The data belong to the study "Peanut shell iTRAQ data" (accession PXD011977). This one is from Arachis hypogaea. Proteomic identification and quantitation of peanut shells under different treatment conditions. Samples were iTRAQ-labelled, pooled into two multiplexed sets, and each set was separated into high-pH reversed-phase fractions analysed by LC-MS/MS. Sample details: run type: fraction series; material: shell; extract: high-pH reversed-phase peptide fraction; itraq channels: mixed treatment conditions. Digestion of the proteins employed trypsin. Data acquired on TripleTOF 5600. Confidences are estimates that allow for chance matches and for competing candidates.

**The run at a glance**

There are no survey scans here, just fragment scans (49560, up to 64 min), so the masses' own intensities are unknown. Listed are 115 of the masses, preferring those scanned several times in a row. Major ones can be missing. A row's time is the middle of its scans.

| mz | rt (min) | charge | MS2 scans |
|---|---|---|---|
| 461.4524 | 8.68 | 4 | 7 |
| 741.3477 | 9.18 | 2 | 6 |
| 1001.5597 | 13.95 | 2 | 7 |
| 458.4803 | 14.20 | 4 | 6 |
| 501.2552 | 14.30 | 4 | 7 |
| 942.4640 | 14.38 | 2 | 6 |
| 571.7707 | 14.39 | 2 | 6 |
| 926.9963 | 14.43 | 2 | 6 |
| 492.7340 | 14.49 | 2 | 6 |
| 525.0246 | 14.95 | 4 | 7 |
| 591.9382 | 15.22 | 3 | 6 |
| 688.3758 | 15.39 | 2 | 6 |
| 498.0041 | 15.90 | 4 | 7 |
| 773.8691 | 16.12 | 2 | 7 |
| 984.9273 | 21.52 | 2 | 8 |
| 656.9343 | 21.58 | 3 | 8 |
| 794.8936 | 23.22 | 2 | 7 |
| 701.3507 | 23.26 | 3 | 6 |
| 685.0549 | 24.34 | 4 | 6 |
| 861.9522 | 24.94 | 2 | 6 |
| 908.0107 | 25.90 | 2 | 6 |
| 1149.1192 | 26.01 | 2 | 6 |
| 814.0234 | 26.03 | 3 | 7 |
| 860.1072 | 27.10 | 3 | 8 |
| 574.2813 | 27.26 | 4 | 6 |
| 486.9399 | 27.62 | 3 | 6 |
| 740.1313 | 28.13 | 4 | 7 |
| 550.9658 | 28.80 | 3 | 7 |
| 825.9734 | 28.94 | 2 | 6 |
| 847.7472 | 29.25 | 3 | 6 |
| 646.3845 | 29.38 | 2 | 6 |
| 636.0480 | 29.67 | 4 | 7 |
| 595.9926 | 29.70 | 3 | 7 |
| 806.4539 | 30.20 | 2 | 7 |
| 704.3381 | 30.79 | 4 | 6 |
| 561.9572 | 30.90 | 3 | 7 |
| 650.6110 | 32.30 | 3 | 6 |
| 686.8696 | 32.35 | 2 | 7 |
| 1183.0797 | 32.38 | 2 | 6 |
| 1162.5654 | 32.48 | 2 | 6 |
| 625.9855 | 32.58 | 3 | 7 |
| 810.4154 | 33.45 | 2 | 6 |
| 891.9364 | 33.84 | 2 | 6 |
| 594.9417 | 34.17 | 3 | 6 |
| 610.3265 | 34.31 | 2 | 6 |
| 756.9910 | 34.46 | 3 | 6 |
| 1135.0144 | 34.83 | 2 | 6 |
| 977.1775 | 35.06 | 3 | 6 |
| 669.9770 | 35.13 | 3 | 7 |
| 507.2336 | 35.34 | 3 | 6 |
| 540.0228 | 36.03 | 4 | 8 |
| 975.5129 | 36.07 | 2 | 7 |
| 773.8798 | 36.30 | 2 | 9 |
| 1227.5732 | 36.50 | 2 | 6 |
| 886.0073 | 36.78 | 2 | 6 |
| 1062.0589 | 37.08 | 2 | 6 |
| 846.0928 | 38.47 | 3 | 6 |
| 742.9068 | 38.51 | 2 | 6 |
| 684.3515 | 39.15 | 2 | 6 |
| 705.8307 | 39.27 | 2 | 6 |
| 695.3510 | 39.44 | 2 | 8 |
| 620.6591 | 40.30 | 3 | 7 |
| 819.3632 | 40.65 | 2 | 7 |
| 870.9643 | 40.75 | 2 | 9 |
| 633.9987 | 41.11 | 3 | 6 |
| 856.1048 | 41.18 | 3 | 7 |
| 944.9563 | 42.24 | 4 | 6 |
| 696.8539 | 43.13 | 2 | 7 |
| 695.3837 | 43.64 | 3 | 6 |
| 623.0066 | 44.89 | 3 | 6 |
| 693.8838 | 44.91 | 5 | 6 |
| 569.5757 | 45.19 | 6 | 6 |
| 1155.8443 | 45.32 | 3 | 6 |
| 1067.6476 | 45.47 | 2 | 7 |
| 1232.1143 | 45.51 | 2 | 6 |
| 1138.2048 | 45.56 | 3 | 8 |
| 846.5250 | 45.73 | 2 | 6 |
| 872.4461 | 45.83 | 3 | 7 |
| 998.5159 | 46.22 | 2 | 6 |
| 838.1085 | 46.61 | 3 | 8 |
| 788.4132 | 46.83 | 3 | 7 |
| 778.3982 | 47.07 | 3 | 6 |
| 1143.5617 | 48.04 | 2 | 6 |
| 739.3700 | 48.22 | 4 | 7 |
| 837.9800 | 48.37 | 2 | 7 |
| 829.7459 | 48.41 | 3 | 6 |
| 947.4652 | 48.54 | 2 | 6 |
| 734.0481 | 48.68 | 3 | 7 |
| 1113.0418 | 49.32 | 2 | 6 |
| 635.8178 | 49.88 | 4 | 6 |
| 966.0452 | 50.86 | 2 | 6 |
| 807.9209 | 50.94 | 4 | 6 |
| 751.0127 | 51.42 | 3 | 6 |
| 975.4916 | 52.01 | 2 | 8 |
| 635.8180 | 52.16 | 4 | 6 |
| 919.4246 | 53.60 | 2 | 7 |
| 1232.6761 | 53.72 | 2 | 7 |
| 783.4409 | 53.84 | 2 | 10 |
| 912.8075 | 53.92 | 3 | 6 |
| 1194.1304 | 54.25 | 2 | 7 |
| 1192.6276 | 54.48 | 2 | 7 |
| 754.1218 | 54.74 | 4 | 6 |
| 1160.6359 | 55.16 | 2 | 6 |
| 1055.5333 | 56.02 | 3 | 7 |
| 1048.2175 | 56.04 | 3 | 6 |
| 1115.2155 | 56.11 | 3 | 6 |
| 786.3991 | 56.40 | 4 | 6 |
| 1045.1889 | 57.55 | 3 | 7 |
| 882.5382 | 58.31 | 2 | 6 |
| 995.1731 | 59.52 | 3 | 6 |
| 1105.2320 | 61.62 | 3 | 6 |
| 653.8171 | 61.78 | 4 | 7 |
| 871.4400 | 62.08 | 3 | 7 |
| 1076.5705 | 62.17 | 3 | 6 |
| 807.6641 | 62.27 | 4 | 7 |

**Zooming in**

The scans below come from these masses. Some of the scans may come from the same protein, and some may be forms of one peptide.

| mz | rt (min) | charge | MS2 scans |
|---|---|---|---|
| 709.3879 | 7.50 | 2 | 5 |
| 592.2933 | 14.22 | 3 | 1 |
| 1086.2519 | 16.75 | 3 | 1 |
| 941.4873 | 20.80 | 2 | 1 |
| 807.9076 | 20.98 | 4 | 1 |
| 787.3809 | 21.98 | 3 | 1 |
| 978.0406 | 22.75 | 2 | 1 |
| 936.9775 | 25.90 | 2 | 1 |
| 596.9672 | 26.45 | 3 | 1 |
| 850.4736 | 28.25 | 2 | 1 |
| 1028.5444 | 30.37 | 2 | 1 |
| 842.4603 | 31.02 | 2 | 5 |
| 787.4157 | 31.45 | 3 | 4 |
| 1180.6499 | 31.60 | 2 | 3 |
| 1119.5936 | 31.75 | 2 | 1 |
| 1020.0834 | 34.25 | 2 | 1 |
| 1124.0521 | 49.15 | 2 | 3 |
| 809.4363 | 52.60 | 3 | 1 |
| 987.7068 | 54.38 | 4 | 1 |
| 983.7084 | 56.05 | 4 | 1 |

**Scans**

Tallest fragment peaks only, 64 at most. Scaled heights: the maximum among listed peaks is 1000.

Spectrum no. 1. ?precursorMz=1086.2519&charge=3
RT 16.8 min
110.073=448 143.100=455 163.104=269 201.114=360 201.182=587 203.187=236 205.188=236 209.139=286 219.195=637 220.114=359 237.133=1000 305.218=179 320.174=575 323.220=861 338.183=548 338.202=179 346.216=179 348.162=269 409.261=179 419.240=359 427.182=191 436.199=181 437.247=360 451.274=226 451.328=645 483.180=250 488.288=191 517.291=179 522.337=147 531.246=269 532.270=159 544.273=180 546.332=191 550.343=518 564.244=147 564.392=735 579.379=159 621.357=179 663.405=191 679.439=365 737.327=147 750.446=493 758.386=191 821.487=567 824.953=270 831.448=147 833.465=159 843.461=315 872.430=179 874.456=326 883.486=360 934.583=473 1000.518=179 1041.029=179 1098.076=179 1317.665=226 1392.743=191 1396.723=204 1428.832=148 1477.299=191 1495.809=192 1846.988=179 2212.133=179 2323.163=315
Leading candidate: [+304.2054]-VHTVLISTQHDETVTNDQIAADLK[+304.2054]
Confidence in the match: 90%
Source protein: S-adenosylmethionine synthase (Ahy_B06g080772, A0A444YIX8)
Assignments: 564.392 y2; 451.328 y1; 320.174 internal HTV-H2O; 821.487 y5; 338.183 internal HTV; 750.446 y4; 934.583 y6; 110.073 immonium H; 679.439 y3; 883.486 b13++; 874.456 b13-H2O++; 2323.163 b18; 483.180 internal HDET; 1392.743 y10; 1098.076 b17++; 1846.988 b14-H2O

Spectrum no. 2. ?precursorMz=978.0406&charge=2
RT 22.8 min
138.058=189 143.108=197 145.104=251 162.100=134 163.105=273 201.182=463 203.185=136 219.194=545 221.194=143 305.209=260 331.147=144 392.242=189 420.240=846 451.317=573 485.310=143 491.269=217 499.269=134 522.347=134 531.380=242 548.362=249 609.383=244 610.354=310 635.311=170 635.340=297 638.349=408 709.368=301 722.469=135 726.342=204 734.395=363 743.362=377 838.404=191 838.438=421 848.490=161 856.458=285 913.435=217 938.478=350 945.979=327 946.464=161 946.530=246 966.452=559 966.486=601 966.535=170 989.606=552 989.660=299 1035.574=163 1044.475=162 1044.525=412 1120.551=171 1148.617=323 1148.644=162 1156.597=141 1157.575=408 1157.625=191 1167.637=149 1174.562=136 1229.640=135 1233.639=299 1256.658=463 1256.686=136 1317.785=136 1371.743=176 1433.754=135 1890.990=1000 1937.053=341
Leading candidate: [+304.2054]-DAFAEQPGLLSAK[+304.2054]
Confidence in the match: 99%
Source protein: RRM domain-containing protein (Ahy_B10g105838, A0A444X8Y8)
Assignments: 420.240 b1; 966.486 b6; 451.317 y1; 989.606 y7; 838.438 b5; 638.349 b3; 938.478 a6; 610.354 a3; 709.368 b4; 1233.639 b9; 305.209 whole tag; 609.383 y3; 491.269 b2; 392.242 a1; 1120.551 b8; 1317.785 y10; 722.469 y4; 1433.754 b11; 522.347 y2

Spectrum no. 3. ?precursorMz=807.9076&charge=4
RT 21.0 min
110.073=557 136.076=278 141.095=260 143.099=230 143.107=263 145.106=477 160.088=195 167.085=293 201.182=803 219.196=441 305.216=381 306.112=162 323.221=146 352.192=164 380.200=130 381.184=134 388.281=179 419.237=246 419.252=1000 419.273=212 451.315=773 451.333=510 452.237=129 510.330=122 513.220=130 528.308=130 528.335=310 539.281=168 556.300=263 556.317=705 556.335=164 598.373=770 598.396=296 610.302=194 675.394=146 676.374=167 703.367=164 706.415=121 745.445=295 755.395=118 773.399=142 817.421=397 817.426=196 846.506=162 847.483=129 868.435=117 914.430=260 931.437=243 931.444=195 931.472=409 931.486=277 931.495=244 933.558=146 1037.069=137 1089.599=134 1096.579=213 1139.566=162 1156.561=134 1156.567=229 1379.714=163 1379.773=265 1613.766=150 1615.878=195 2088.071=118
Leading candidate: [+304.2054]-NHFNNPQTC[+57.0215]K[+304.2054]PSVYSTFFK[+304.2054]
Confidence in the match: 99%
Source protein: Osmotin-like protein (Ahy_A03g016759, A0A445E480)
Assignments: 419.252 b1; 451.315 y1; 556.317 b2; 110.073 immonium H; 931.472 b5; 305.216 whole tag; 598.396 y2; 745.445 y3; 136.076 immonium Y; 1379.773 y9; 914.430 b5-NH3; 1156.567 b7; 1096.579 y6; 817.426 b4; 539.281 b2-NH3; 352.192 b3++; 703.367 b3; 846.506 y4; 1139.566 b7-NH3; 675.394 a3; 933.558 y5; 1037.069 y12++; 513.220 internal HFNN; 528.308 a2

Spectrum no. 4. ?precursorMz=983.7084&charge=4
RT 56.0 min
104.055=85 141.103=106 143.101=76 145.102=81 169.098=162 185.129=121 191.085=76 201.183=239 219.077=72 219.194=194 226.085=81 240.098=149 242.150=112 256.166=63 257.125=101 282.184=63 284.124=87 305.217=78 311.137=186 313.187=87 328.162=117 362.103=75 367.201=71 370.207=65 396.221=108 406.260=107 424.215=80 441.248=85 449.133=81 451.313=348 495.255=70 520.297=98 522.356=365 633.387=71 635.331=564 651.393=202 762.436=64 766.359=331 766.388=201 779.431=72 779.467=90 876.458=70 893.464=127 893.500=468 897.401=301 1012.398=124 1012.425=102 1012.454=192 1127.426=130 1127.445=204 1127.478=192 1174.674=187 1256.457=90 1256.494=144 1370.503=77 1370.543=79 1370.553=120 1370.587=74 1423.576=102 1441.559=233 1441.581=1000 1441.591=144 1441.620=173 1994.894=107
Leading candidate: [+304.2054]-TNDMMDDENALLQQALAMSMDDPAINQEAK[+304.2054]
Confidence in the match: 99%
Source protein: 26S proteasome non-ATPase regulatory subunit 4 homolog (Ahy_A01g003961, A0A445EUE2)
Assignments: 635.331 b3; 893.500 y5; 522.356 y2; 451.313 y1; 766.359 b4; 897.401 b5; 651.393 y3; 1127.478 b7; 1174.674 y8; 169.098 internal PA; 1441.591 b10; 1256.494 b8; 185.129 internal AL; 1370.553 b9; 328.162 internal QQA; 242.150 internal LQ; 396.221 internal PAIN; 406.260 b1; 1994.894 b15; 141.103 internal PA-CO; 1423.576 b10-H2O; 1012.425 b6; 257.125 internal QQ; 520.297 b2; 779.467 y4; 313.187 internal QAL; 284.124 internal DPA; 441.248 internal LQQA; 104.055 immonium M; 449.133 internal SMDD; 305.217 whole tag; 191.085 internal MS-CO; 362.103 internal MDD; 219.077 internal MS; 633.387 y3-H2O; 876.458 y5-NH3; 370.207 internal LQQ; 762.436 y4-NH3; 256.166 internal ALA; 282.184 internal PAI

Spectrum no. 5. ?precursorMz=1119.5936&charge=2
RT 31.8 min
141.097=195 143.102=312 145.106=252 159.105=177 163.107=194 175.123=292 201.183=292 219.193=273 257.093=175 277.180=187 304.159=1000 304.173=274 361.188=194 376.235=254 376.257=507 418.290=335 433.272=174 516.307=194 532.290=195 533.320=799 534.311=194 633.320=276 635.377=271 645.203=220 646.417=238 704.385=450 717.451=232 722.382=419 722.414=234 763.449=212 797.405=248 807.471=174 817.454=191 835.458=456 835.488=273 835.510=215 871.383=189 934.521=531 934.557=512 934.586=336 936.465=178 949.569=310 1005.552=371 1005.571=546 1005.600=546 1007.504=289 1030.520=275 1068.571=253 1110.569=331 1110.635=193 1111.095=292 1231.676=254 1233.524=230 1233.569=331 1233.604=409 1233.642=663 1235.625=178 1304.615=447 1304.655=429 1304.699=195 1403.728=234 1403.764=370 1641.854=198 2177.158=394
Leading candidate: [+304.2054]-AGTTSIVAPEAGFVTLDER
Confidence in the match: 99%
Source protein: Glutamate--tRNA ligase, chloroplastic/mitochondrial (Ahy_B09g095484, A0A444XEB9)
Assignments: 304.159 y2; 1005.600 b8; 934.557 b7; 376.257 b1; 704.385 b5-H2O; 1304.655 y12; 1233.604 y11; 1110.569 prec-H2O++; 175.123 y1; 1111.095 prec-NH3++; 1007.504 y9; 633.320 y5; 835.488 b6; 635.377 b4; 1231.676 b10; 722.414 b5; 1403.728 y13; 532.290 y4; 516.307 b3-H2O; 534.311 b3; 817.454 b6-H2O; 936.465 y8; 433.272 b2

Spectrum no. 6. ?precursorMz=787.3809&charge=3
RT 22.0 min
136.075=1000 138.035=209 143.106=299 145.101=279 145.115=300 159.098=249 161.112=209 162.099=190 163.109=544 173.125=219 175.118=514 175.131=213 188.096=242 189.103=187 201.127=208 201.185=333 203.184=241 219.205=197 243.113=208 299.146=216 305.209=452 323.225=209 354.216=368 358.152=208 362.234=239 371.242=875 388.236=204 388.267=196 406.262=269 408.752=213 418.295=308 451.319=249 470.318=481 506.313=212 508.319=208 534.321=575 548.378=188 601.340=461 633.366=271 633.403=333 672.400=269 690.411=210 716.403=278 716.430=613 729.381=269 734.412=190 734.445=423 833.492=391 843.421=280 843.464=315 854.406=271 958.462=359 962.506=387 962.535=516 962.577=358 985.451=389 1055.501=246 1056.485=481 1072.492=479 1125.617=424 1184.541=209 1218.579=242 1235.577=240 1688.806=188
Leading candidate: [+304.2054]-TQVTVEYYNDNGAMVPVR
Confidence in the match: 99%
Source protein: S-adenosylmethionine synthase (Ahy_B06g080772, A0A444YIX8)
Assignments: 136.075 immonium Y; 371.242 y3; 716.430 b4-H2O; 534.321 b2; 962.535 b6; 175.118 y1; 470.318 y4; 1072.492 y10; 601.340 y5; 305.209 whole tag; 1125.617 b7; 734.445 b4; 833.492 b5; 354.216 y3-NH3; 958.462 y9; 633.403 b3; 843.464 y8; 672.400 y6; 729.381 y7; 406.262 b1; 1055.501 y10-NH3; 1218.579 y11-NH3; 1235.577 y11; 173.125 internal VT-CO; 506.313 a2; 201.127 internal VT; 243.113 internal NGA; 1688.806 b12

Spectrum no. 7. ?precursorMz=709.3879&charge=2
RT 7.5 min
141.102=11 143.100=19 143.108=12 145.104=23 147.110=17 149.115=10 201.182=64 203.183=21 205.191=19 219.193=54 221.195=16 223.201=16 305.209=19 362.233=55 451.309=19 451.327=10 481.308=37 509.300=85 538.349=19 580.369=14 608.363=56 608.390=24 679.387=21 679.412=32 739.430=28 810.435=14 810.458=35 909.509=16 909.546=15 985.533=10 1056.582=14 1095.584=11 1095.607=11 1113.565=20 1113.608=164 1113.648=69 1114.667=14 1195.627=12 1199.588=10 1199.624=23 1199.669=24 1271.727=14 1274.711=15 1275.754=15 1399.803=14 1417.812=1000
Leading candidate: [+304.2054]-GFHGTYK[+304.2054]
Confidence in the match: 50%
Lower-ranked matches: [+304.2054]-GM[+15.9949]TEVEK[+304.2054] [5%]; [+304.2054]-GFGAQ[+0.9840]GGSK[+304.2054] [5%]; [+304.2054]-QM[+15.9949]VSNSK[+304.2054] [5%]; other [35%]
More than one sequence is compatible with the scan.
Assignments (top candidate): 1417.812 prec; 509.300 b2; 362.233 b1; 481.308 a2; 305.209 whole tag; 451.309 y1; 909.509 y5; 1056.582 y6

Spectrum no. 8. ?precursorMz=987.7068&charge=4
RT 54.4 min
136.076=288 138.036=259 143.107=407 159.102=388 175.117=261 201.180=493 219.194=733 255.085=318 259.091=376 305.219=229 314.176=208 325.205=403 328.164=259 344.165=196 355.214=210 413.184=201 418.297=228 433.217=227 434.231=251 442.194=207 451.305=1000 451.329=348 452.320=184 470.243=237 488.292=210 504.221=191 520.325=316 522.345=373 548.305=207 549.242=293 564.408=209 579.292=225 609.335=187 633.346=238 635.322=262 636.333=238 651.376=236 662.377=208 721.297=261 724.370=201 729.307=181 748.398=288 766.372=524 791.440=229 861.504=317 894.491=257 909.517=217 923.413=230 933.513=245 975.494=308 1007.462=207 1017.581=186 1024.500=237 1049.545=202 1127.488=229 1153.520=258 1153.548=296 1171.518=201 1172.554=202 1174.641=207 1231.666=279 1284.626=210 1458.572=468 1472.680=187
Leading candidate: [+304.2054]-TNDMMDDENALLQQALAMSM[+15.9949]DDPAINQEAK[+304.2054]
Confidence in the match: 25%
Lower-ranked matches: [+304.2054]-TNDMMDDENALLQQALAM[+15.9949]SMDDPAINQEAK[+304.2054] [25%]; [+304.2054]-TNDMM[+15.9949]DDENALLQQALAMSMDDPAINQEAK[+304.2054] [5%]; other [45%]
Too few site-determining ions to place the modification firmly.
Source protein: 26S proteasome non-ATPase regulatory subunit 4 homolog (Ahy_A01g003961, A0A445EUE2), if the peptide is right
Assignments (top candidate): 766.372 b4; 522.345 y2; 451.329 y1; 635.322 b3; 636.333 y9-H2O++; 651.376 y3; 1127.488 b7; 1174.641 y8

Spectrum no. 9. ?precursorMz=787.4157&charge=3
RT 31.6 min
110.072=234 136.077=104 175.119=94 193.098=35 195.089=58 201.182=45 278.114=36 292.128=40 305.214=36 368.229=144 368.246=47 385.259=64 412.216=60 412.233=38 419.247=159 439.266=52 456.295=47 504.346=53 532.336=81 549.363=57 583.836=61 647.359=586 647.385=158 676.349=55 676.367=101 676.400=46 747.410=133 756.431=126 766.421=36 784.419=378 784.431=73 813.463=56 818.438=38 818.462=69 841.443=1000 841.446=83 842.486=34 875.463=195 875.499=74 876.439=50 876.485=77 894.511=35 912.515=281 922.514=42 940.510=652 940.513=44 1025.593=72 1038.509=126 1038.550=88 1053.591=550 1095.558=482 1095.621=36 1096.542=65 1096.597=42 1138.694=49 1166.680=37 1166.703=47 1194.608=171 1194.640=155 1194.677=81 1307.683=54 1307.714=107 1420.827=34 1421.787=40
Leading candidate: [+304.2054]-NLDHGVLLVGYGAAGYAPIR
Confidence in the match: 99%
Source protein: Cysteine proteinase (Ahy_B06g079858, A0A444YGD5)
Assignments: 647.359 b3; 1053.591 b7; 1095.558 y11; 912.515 a6; 110.072 immonium H; 875.463 y9; 419.247 b1; 1194.640 y12; 368.229 y3-NH3; 747.410 y7; 756.431 a4; 1307.714 y13; 136.077 immonium Y; 676.367 y6; 175.119 y1; 1038.550 y10; 841.446 b5; 532.336 b2; 784.431 b4; 1025.593 a7; 818.462 y8; 385.259 y3; 583.836 b8++; 412.216 b5-H2O++; 195.089 internal HG; 813.463 a5; 504.346 a2; 439.266 y4-NH3; 1138.694 a8; 456.295 y4; 940.513 b6; 922.514 b6-H2O; 292.128 internal YGA; 1166.680 b8; 278.114 internal GYG; 305.214 whole tag; 766.421 b4-H2O; 1420.827 y14

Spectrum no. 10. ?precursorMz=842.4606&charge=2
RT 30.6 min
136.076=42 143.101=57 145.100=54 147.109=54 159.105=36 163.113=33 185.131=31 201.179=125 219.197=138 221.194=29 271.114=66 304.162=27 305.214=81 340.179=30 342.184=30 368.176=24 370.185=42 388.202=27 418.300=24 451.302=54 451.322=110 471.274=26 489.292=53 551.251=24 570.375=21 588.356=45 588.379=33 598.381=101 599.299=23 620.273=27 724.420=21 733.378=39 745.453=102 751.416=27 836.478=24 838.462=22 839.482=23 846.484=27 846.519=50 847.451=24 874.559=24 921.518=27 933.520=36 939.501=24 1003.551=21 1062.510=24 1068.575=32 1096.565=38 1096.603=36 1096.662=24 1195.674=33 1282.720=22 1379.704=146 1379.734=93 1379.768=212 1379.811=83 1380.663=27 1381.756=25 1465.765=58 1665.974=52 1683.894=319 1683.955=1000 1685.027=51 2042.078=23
Relative to scan 3, the neutral mass is about 1544.69 Da lighter. Shared peaks include scan 3's y1, y2, y3, y4 and y6.
Leading candidate: [+304.2054]-PSVYSTFFK[+304.2054]
Confidence in the match: 99%
Source protein: Osmotin-like protein (Ahy_A03g016759, A0A445E480)
Assignments: 1683.955 prec; 451.322 y1; 745.453 y3; 598.381 y2; 305.214 whole tag; 489.292 b2; 846.519 y4; 588.356 b3; 136.076 immonium Y; 933.520 y5; 1096.603 y6; 1195.674 y7; 1068.575 b7-H2O; 751.416 b4; 921.518 b6-H2O; 471.274 b2-H2O; 939.501 b6; 1282.720 y8; 838.462 b5; 570.375 b3-H2O

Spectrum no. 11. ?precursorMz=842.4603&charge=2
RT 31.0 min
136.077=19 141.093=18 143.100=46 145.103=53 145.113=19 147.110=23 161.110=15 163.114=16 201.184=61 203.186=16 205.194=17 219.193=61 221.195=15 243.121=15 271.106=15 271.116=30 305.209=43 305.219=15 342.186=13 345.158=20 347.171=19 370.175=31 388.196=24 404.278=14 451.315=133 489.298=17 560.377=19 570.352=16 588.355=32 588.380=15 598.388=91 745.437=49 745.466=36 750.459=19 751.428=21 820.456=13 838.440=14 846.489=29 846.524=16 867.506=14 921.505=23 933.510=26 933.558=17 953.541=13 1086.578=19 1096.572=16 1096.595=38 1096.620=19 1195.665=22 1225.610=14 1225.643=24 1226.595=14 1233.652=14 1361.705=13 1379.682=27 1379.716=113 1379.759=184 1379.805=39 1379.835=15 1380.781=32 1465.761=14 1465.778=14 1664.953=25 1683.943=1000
The same precursor as scan 10 and at about the same time. The peaks in common include scan 10's b2, b3, b4, y1, y2, y3, y6 and y7.
Leading candidate: [+304.2054]-PSVYSTFFK[+304.2054]
Confidence in the match: 99%
Source protein: Osmotin-like protein (Ahy_A03g016759, A0A445E480)
Assignments: 1683.943 prec; 451.315 y1; 598.388 y2; 305.209 whole tag; 1096.595 y6; 745.466 y3; 588.355 b3; 846.489 y4; 921.505 b6-H2O; 1195.665 y7; 751.428 b4; 136.077 immonium Y; 560.377 a3; 1086.578 b7; 489.298 b2; 933.558 y5; 570.352 b3-H2O; 1233.652 b8; 838.440 b5; 820.456 b5-H2O

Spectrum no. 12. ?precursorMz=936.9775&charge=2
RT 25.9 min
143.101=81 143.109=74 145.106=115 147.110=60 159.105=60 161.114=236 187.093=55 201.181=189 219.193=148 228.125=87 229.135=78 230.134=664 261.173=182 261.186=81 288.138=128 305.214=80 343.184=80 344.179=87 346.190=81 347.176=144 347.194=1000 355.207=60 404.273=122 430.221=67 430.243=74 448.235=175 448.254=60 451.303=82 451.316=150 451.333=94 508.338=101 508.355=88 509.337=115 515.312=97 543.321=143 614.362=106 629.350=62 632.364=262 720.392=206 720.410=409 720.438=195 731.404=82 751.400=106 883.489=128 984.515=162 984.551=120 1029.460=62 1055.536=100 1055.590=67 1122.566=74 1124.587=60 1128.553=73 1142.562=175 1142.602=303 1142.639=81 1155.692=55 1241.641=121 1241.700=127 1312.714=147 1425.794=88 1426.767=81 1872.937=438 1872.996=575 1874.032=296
Leading candidate: [+304.2054]-VMTDYDVMYK[+304.2054]
Confidence in the match: 90%
Source protein: ER membrane protein complex subunit 1 (Ahy_A10g048168, A0A445B4I2)
Assignments: 1872.937 prec; 451.316 y1; 404.273 b1; 751.400 b4; 614.362 y2; 305.214 whole tag; 1122.566 y6; 1128.553 b7; 1029.460 b6

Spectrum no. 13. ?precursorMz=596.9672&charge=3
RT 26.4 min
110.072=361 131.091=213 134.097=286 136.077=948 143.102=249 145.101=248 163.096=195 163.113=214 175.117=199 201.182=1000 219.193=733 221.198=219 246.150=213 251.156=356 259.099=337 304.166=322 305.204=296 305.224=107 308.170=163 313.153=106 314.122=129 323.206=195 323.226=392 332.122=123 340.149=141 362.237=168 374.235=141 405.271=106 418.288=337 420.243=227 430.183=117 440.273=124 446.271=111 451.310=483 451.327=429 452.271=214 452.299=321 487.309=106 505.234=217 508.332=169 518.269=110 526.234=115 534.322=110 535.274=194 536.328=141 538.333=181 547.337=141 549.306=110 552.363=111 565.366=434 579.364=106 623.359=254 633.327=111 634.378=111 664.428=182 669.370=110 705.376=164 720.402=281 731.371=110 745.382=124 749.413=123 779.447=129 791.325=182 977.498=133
Leading candidate: unidentified

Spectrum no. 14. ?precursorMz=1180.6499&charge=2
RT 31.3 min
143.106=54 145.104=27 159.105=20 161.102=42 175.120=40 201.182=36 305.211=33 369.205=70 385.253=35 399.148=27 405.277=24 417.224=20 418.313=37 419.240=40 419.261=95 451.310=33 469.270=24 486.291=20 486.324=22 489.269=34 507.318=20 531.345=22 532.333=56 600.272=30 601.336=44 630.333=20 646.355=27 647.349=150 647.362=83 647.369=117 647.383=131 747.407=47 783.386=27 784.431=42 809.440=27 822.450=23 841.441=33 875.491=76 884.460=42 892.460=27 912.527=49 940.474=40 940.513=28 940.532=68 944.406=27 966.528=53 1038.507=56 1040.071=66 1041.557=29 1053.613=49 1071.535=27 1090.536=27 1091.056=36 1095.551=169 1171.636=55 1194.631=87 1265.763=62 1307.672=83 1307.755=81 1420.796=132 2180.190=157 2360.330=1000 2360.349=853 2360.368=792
The same neutral mass as scan 9, at another charge and at about the same time. Shared peaks include that scan's b6, b7, y1, y3, y7, y11, y12 and y14.
Leading candidate: [+304.2054]-NLDHGVLLVGYGAAGYAPIR
Confidence in the match: 99%
Source protein: Cysteine proteinase (Ahy_B06g079858, A0A444YGD5)
Assignments: 2360.330 prec; 1095.551 y11; 1420.796 y14; 647.369 b3; 419.261 b1; 1194.631 y12; 1307.672 y13; 875.491 y9; 1265.763 b9; 532.333 b2; 1038.507 y10; 1171.636 prec-H2O++; 1053.613 b7; 912.527 a6; 747.407 y7; 784.431 b4; 175.120 y1; 385.253 y3; 305.211 whole tag; 841.441 b5; 940.513 b6; 630.333 b3-NH3

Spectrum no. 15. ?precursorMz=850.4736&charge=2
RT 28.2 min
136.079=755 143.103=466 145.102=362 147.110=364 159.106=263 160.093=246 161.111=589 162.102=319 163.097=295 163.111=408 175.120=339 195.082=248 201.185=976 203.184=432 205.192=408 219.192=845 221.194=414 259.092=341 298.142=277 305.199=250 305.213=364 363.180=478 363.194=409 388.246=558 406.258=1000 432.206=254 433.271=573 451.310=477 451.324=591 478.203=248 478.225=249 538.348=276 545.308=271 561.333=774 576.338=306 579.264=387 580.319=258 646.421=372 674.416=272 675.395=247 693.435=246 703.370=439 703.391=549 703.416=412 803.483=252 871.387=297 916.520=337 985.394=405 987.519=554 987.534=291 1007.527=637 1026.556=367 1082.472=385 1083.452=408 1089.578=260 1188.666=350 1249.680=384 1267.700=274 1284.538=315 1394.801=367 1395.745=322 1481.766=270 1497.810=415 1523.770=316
Leading candidate: [+304.2054]-QQIFADLEK[+304.2054]
Confidence in the match: 99%
Source protein: Uncharacterized protein (Ahy_A04g020840, A0A445DIP1)
Assignments: 561.333 b2; 1007.527 b6; 451.324 y1; 433.271 b1; 1249.680 b8; 646.421 a3; 1026.556 y6; 305.213 whole tag; 1267.700 y8; 674.416 b3; 803.483 b4-H2O; 693.435 y3

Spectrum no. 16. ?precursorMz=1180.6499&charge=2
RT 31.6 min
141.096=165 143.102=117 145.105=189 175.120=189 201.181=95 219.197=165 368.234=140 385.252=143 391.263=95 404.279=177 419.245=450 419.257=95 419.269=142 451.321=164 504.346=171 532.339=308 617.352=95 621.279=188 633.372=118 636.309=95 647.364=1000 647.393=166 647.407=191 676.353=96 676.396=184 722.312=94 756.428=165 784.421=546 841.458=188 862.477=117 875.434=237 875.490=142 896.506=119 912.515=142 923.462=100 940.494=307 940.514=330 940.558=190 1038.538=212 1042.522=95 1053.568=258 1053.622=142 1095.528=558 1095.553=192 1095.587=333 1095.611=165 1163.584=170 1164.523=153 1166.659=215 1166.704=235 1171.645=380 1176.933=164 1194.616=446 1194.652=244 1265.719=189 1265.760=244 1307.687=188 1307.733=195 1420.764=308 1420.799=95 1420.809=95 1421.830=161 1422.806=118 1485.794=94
Same precursor as scan 14 and at about the same time. Recurring here: that scan's b7, b9, y1, y3, y9, y11, y12 and y14.
Leading candidate: [+304.2054]-NLDHGVLLVGYGAAGYAPIR
Confidence in the match: 99%
Source protein: Cysteine proteinase (Ahy_B06g079858, A0A444YGD5)
Assignments: 647.364 b3; 784.421 b4; 1194.616 y12; 1171.645 prec-H2O++; 940.514 b6; 532.339 b2; 1265.760 b9; 1166.704 b8; 1038.538 y10; 1307.733 y13; 1095.553 y11; 175.120 y1; 841.458 b5; 676.396 y6; 504.346 a2; 756.428 a4; 385.252 y3; 1053.622 b7; 875.490 y9; 912.515 a6; 368.234 y3-NH3; 862.477 b15-H2O++; 923.462 b6-NH3; 391.263 a1; 419.257 b1; 1420.799 y14; 1485.794 b11

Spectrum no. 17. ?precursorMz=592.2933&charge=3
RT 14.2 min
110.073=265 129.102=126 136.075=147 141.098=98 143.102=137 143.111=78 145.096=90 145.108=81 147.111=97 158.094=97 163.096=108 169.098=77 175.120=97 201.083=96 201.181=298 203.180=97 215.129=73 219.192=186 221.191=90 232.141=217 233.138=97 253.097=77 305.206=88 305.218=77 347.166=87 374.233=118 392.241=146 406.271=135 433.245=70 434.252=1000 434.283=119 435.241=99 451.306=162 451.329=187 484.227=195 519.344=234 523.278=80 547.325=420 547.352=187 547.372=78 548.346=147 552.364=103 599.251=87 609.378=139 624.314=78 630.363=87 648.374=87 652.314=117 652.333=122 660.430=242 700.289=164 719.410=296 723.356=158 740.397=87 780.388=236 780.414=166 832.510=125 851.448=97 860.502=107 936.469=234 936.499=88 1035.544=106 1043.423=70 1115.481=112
Leading candidate: [+304.2054]-EIIAEVDTDHDGR with an M+1 precursor
Confidence in the match: 99%
Source protein: non-specific serine/threonine protein kinase (Ahy_A05g024677, A0A445D743)
Assignments: 434.252 b1; 110.073 immonium H; 660.430 b3; 519.344 a2; 232.141 y2; 484.227 y4; 547.352 b2; 700.289 y6; 548.346 b2 isotope; 406.271 a1; 832.510 a5; 860.502 b5; 158.094 y1-NH3; 175.120 y1; 347.166 y3; 599.251 y5; 1043.423 y9

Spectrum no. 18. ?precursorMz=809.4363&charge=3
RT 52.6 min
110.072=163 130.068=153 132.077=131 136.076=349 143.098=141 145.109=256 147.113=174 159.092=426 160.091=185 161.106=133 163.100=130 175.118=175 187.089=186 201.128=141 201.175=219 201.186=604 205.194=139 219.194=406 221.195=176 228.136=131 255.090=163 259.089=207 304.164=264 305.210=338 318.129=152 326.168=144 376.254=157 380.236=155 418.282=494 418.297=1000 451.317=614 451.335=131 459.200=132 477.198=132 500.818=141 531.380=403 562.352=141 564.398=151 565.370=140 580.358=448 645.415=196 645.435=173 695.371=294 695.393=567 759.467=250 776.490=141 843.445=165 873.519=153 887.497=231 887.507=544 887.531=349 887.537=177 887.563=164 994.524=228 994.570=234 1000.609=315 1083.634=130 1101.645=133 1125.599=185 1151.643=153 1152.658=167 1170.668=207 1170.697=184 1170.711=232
Leading candidate: [+304.2054]-ILNNQLTSLMWIDEK[+304.2054]
Confidence in the match: 99%
Source protein: Nucleoporin NSP1-like C-terminal domain-containing protein (Ahy_A06g030067, A0A445CV67)
Assignments: 418.297 b1; 451.317 y1; 695.393 y3; 580.358 y2; 159.092 immonium W; 531.380 b2; 887.531 b5; 305.210 whole tag; 1000.609 b6; 759.467 b4; 994.570 y5; 1170.668 b8-H2O; 645.415 b3; 1125.599 y6; 562.352 y2-H2O; 1101.645 b7; 1083.634 b7-H2O

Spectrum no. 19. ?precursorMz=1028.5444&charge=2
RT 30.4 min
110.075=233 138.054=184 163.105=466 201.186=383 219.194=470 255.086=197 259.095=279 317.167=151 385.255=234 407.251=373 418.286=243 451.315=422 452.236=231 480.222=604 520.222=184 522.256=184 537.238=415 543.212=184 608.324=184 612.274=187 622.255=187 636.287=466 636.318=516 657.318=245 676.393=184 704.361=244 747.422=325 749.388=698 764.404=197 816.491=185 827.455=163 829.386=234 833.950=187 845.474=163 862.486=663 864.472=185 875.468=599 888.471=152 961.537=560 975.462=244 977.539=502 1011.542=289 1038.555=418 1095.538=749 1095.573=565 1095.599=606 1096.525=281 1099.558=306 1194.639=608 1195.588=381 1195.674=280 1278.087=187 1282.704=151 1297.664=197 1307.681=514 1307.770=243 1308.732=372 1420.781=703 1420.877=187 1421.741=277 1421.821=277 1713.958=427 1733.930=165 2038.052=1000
Relative to scan 9, this peptide measures about 304.15 Da lighter. The peaks in common include scan 9's y3, y7, y9, y10, y11 and y12.
Leading candidate: NLDHGVLLVGYGAAGYAPIR
Confidence in the match: 99%
Source protein: Cysteine proteinase (Ahy_B06g079858, A0A444YGD5)
Assignments: 1420.781 y14; 749.388 b7; 862.486 b8; 1194.639 y12; 480.222 b4; 875.468 y9; 1095.573 y11; 961.537 b9; 636.318 b6; 1307.681 y13; 1713.958 y17; 1038.555 y10; 537.238 b5; 747.422 y7; 385.255 y3; 520.222 b5-NH3; 608.324 a6; 676.393 y6; 827.455 b17-H2O++; 845.474 b8-NH3

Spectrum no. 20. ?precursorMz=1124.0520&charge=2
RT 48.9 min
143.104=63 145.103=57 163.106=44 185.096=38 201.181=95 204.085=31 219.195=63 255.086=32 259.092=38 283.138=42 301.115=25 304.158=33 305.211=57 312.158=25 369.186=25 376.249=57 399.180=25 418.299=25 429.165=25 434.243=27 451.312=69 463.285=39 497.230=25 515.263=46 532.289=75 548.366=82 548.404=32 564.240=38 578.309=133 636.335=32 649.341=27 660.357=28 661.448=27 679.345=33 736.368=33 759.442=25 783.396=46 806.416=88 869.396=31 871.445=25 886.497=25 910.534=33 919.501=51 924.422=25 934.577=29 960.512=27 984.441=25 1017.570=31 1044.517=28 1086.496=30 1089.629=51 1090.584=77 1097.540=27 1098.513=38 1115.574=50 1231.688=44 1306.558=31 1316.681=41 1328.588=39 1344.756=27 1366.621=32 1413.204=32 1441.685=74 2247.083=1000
Leading candidate: [+304.2054]-ASDLDISSVMGMGFPPYR
Confidence in the match: 99%
Source protein: Uncharacterized protein (Ahy_A04g020840, A0A445DIP1)
Assignments: 2247.083 prec; 578.309 b3; 806.416 b5; 532.289 y4; 1441.685 y13; 305.211 whole tag; 376.249 b1; 919.501 b6; 1115.574 prec-NH3++; 515.263 y4-NH3; 1328.588 y12; 463.285 b2; 736.368 y6; 679.345 y5; 924.422 y8

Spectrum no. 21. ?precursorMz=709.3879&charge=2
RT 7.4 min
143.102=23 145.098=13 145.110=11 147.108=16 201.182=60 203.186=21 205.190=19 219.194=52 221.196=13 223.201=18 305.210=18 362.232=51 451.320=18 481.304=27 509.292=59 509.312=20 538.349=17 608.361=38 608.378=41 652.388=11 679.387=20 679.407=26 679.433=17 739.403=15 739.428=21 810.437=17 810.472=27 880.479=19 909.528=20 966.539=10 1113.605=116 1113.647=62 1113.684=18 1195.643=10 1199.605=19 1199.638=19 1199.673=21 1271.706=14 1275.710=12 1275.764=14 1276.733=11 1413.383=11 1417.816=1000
Leading candidate: [+304.2054]-QM[+15.9949]VSNSK[+304.2054]
Confidence in the match: 60%
Lower-ranked matches: [+304.2054]-GM[+15.9949]TEVEK[+304.2054] [10%]; [+304.2054]-GFGAQGGSK[+304.2054] with an M+1 precursor [10%]; [+304.2054]-GFGAQ[+0.9840]GGSK[+304.2054] [5%]; other [15%]
Assignments (top candidate): 1417.816 prec; 739.428 y4; 679.387 b3; 880.479 b5; 305.210 whole tag; 451.320 y1; 538.349 y2; 652.388 y3

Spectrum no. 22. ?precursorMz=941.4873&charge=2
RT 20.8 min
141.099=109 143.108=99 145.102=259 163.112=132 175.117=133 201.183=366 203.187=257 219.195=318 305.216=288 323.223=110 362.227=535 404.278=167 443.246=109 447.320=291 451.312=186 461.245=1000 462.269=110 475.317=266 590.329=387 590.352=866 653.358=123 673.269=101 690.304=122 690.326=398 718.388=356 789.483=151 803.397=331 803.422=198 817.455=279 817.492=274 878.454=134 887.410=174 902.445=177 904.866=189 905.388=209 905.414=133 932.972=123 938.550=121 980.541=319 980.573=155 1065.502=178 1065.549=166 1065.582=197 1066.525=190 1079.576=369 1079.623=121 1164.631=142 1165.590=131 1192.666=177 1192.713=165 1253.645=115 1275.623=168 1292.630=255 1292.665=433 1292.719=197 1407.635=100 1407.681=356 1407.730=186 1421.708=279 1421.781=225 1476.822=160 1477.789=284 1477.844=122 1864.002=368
Leading candidate: [+304.2054]-GIN[+0.9840]QVYVIGGDGTQR
Confidence in the match: 99%
Source protein: ATP-dependent 6-phosphofructokinase (PFK, A0A445BU22)
Assignments: 461.245 y4; 590.352 b3; 362.227 b1; 1292.665 y12; 690.326 y7; 1407.681 y13; 718.388 b4; 803.397 y8; 980.541 b6; 447.320 a2; 305.216 whole tag; 817.455 b5; 475.317 b2; 1421.781 b11; 1192.666 b8; 902.445 y9; 1275.623 y12-NH3; 1065.549 y10; 789.483 a5; 1164.631 y11; 175.117 y1; 932.972 prec-NH3++; 1079.623 b7; 443.246 y4-H2O; 673.269 y7-NH3

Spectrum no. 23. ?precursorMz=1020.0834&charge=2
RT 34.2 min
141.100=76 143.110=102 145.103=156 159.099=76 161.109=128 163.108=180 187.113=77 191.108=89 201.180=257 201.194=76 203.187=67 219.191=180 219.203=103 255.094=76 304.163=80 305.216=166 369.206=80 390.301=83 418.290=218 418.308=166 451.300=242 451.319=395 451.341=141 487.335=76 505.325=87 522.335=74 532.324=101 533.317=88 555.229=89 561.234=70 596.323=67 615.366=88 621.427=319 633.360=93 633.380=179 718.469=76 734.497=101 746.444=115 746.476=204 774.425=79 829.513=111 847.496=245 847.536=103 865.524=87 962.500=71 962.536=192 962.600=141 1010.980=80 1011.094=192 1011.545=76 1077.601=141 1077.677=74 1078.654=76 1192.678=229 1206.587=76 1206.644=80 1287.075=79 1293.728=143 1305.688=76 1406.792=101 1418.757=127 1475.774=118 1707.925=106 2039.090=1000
Leading candidate: [+304.2054]-LSQLTN[+0.9840]DEVLGLK[+304.2054]
Confidence in the match: 98%
Source protein: Histidinol dehydrogenase, chloroplastic (Ahy_Scaffold6g107860, A0A444WPM8)
Assignments: 451.319 y1; 621.427 y3; 1192.678 y8; 418.290 b1; 746.476 b4; 1011.094 prec-H2O++; 962.536 b6; 633.380 b3; 305.216 whole tag; 1293.728 y9; 962.600 y6; 1077.601 b7; 1418.757 b10; 1475.774 b11; 829.513 b5-H2O; 847.536 b5; 734.497 y4; 1406.792 y10; 615.366 b3-H2O; 505.325 b2; 390.301 a1; 487.335 b2-H2O; 718.469 a4; 1011.545 prec-NH3++; 1305.688 b9; 1206.587 b8; 1077.677 y7

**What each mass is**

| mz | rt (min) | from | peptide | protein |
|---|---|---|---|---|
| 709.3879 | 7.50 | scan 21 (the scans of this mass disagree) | [+304.2054]-QM[+15.9949]VSNSK[+304.2054] (uncertain) | - |
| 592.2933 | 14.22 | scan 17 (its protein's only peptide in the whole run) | [+304.2054]-EIIAEVDTDHDGR with an M+1 precursor | non-specific serine/threonine protein kinase (A0A445D743) (rests on one peptide) |
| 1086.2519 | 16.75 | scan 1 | [+304.2054]-VHTVLISTQHDETVTNDQIAADLK[+304.2054] | S-adenosylmethionine synthase (A0A444YIX8) |
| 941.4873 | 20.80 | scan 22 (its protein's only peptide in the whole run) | [+304.2054]-GIN[+0.9840]QVYVIGGDGTQR | PFK (rests on one peptide) |
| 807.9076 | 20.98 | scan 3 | [+304.2054]-NHFNNPQTC[+57.0215]K[+304.2054]PSVYSTFFK[+304.2054] | Osmotin-like protein (A0A445E480) |
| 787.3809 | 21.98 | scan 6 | [+304.2054]-TQVTVEYYNDNGAMVPVR | S-adenosylmethionine synthase (A0A444YIX8) |
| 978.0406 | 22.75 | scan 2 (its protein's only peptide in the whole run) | [+304.2054]-DAFAEQPGLLSAK[+304.2054] | RRM domain-containing protein (A0A444X8Y8) (rests on one peptide) |
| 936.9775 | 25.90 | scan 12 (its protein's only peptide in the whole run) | [+304.2054]-VMTDYDVMYK[+304.2054] | ER membrane protein complex subunit 1 (A0A445B4I2) (rests on one peptide) |
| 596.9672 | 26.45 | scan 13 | not assigned | - |
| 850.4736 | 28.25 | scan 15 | [+304.2054]-QQIFADLEK[+304.2054] | Uncharacterized protein (A0A445DIP1) |
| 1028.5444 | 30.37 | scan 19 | NLDHGVLLVGYGAAGYAPIR | Cysteine proteinase (A0A444YGD5) |
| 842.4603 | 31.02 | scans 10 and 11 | [+304.2054]-PSVYSTFFK[+304.2054] | Osmotin-like protein (A0A445E480) |
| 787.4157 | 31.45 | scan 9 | [+304.2054]-NLDHGVLLVGYGAAGYAPIR | Cysteine proteinase (A0A444YGD5) |
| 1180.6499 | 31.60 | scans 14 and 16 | [+304.2054]-NLDHGVLLVGYGAAGYAPIR | Cysteine proteinase (A0A444YGD5) |
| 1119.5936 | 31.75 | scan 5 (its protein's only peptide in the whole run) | [+304.2054]-AGTTSIVAPEAGFVTLDER | Glutamate--tRNA ligase, chloroplastic/mitochondrial (A0A444XEB9) (rests on one peptide) |
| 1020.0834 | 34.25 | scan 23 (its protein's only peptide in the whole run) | [+304.2054]-LSQLTN[+0.9840]DEVLGLK[+304.2054] | Histidinol dehydrogenase, chloroplastic (A0A444WPM8) (rests on one peptide) |
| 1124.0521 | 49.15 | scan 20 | [+304.2054]-ASDLDISSVMGMGFPPYR | Uncharacterized protein (A0A445DIP1) |
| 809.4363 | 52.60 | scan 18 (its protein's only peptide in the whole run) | [+304.2054]-ILNNQLTSLMWIDEK[+304.2054] | Nucleoporin NSP1-like C-terminal domain-containing protein (A0A445CV67) (rests on one peptide) |
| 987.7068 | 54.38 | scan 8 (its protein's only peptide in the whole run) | [+304.2054]-TNDMMDDENALLQQALAMSM[+15.9949]DDPAINQEAK[+304.2054] (only a guess) | 26S proteasome non-ATPase regulatory subunit 4 homolog (A0A445EUE2), if the peptide is right (rests on one peptide) |
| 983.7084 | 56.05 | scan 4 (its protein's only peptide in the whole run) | [+304.2054]-TNDMMDDENALLQQALAMSMDDPAINQEAK[+304.2054] | 26S proteasome non-ATPase regulatory subunit 4 homolog (A0A445EUE2) (rests on one peptide) |

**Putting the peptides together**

- Scans 1 and 6: 2 peptides of S-adenosylmethionine synthase (Ahy_B06g080772, A0A444YIX8). These scans cover residues 172-213 of its 394 residues.
- Scans 3, 10 and 11: 2 peptides of Osmotin-like protein (Ahy_A03g016759, A0A445E480). These scans cover residues 207-225 of its 257 residues.
- Scans 15 and 20: 2 peptides of Uncharacterized protein (Ahy_A04g020840, A0A445DIP1). These scans cover residues 401-409 and 645-662 of its 719 residues.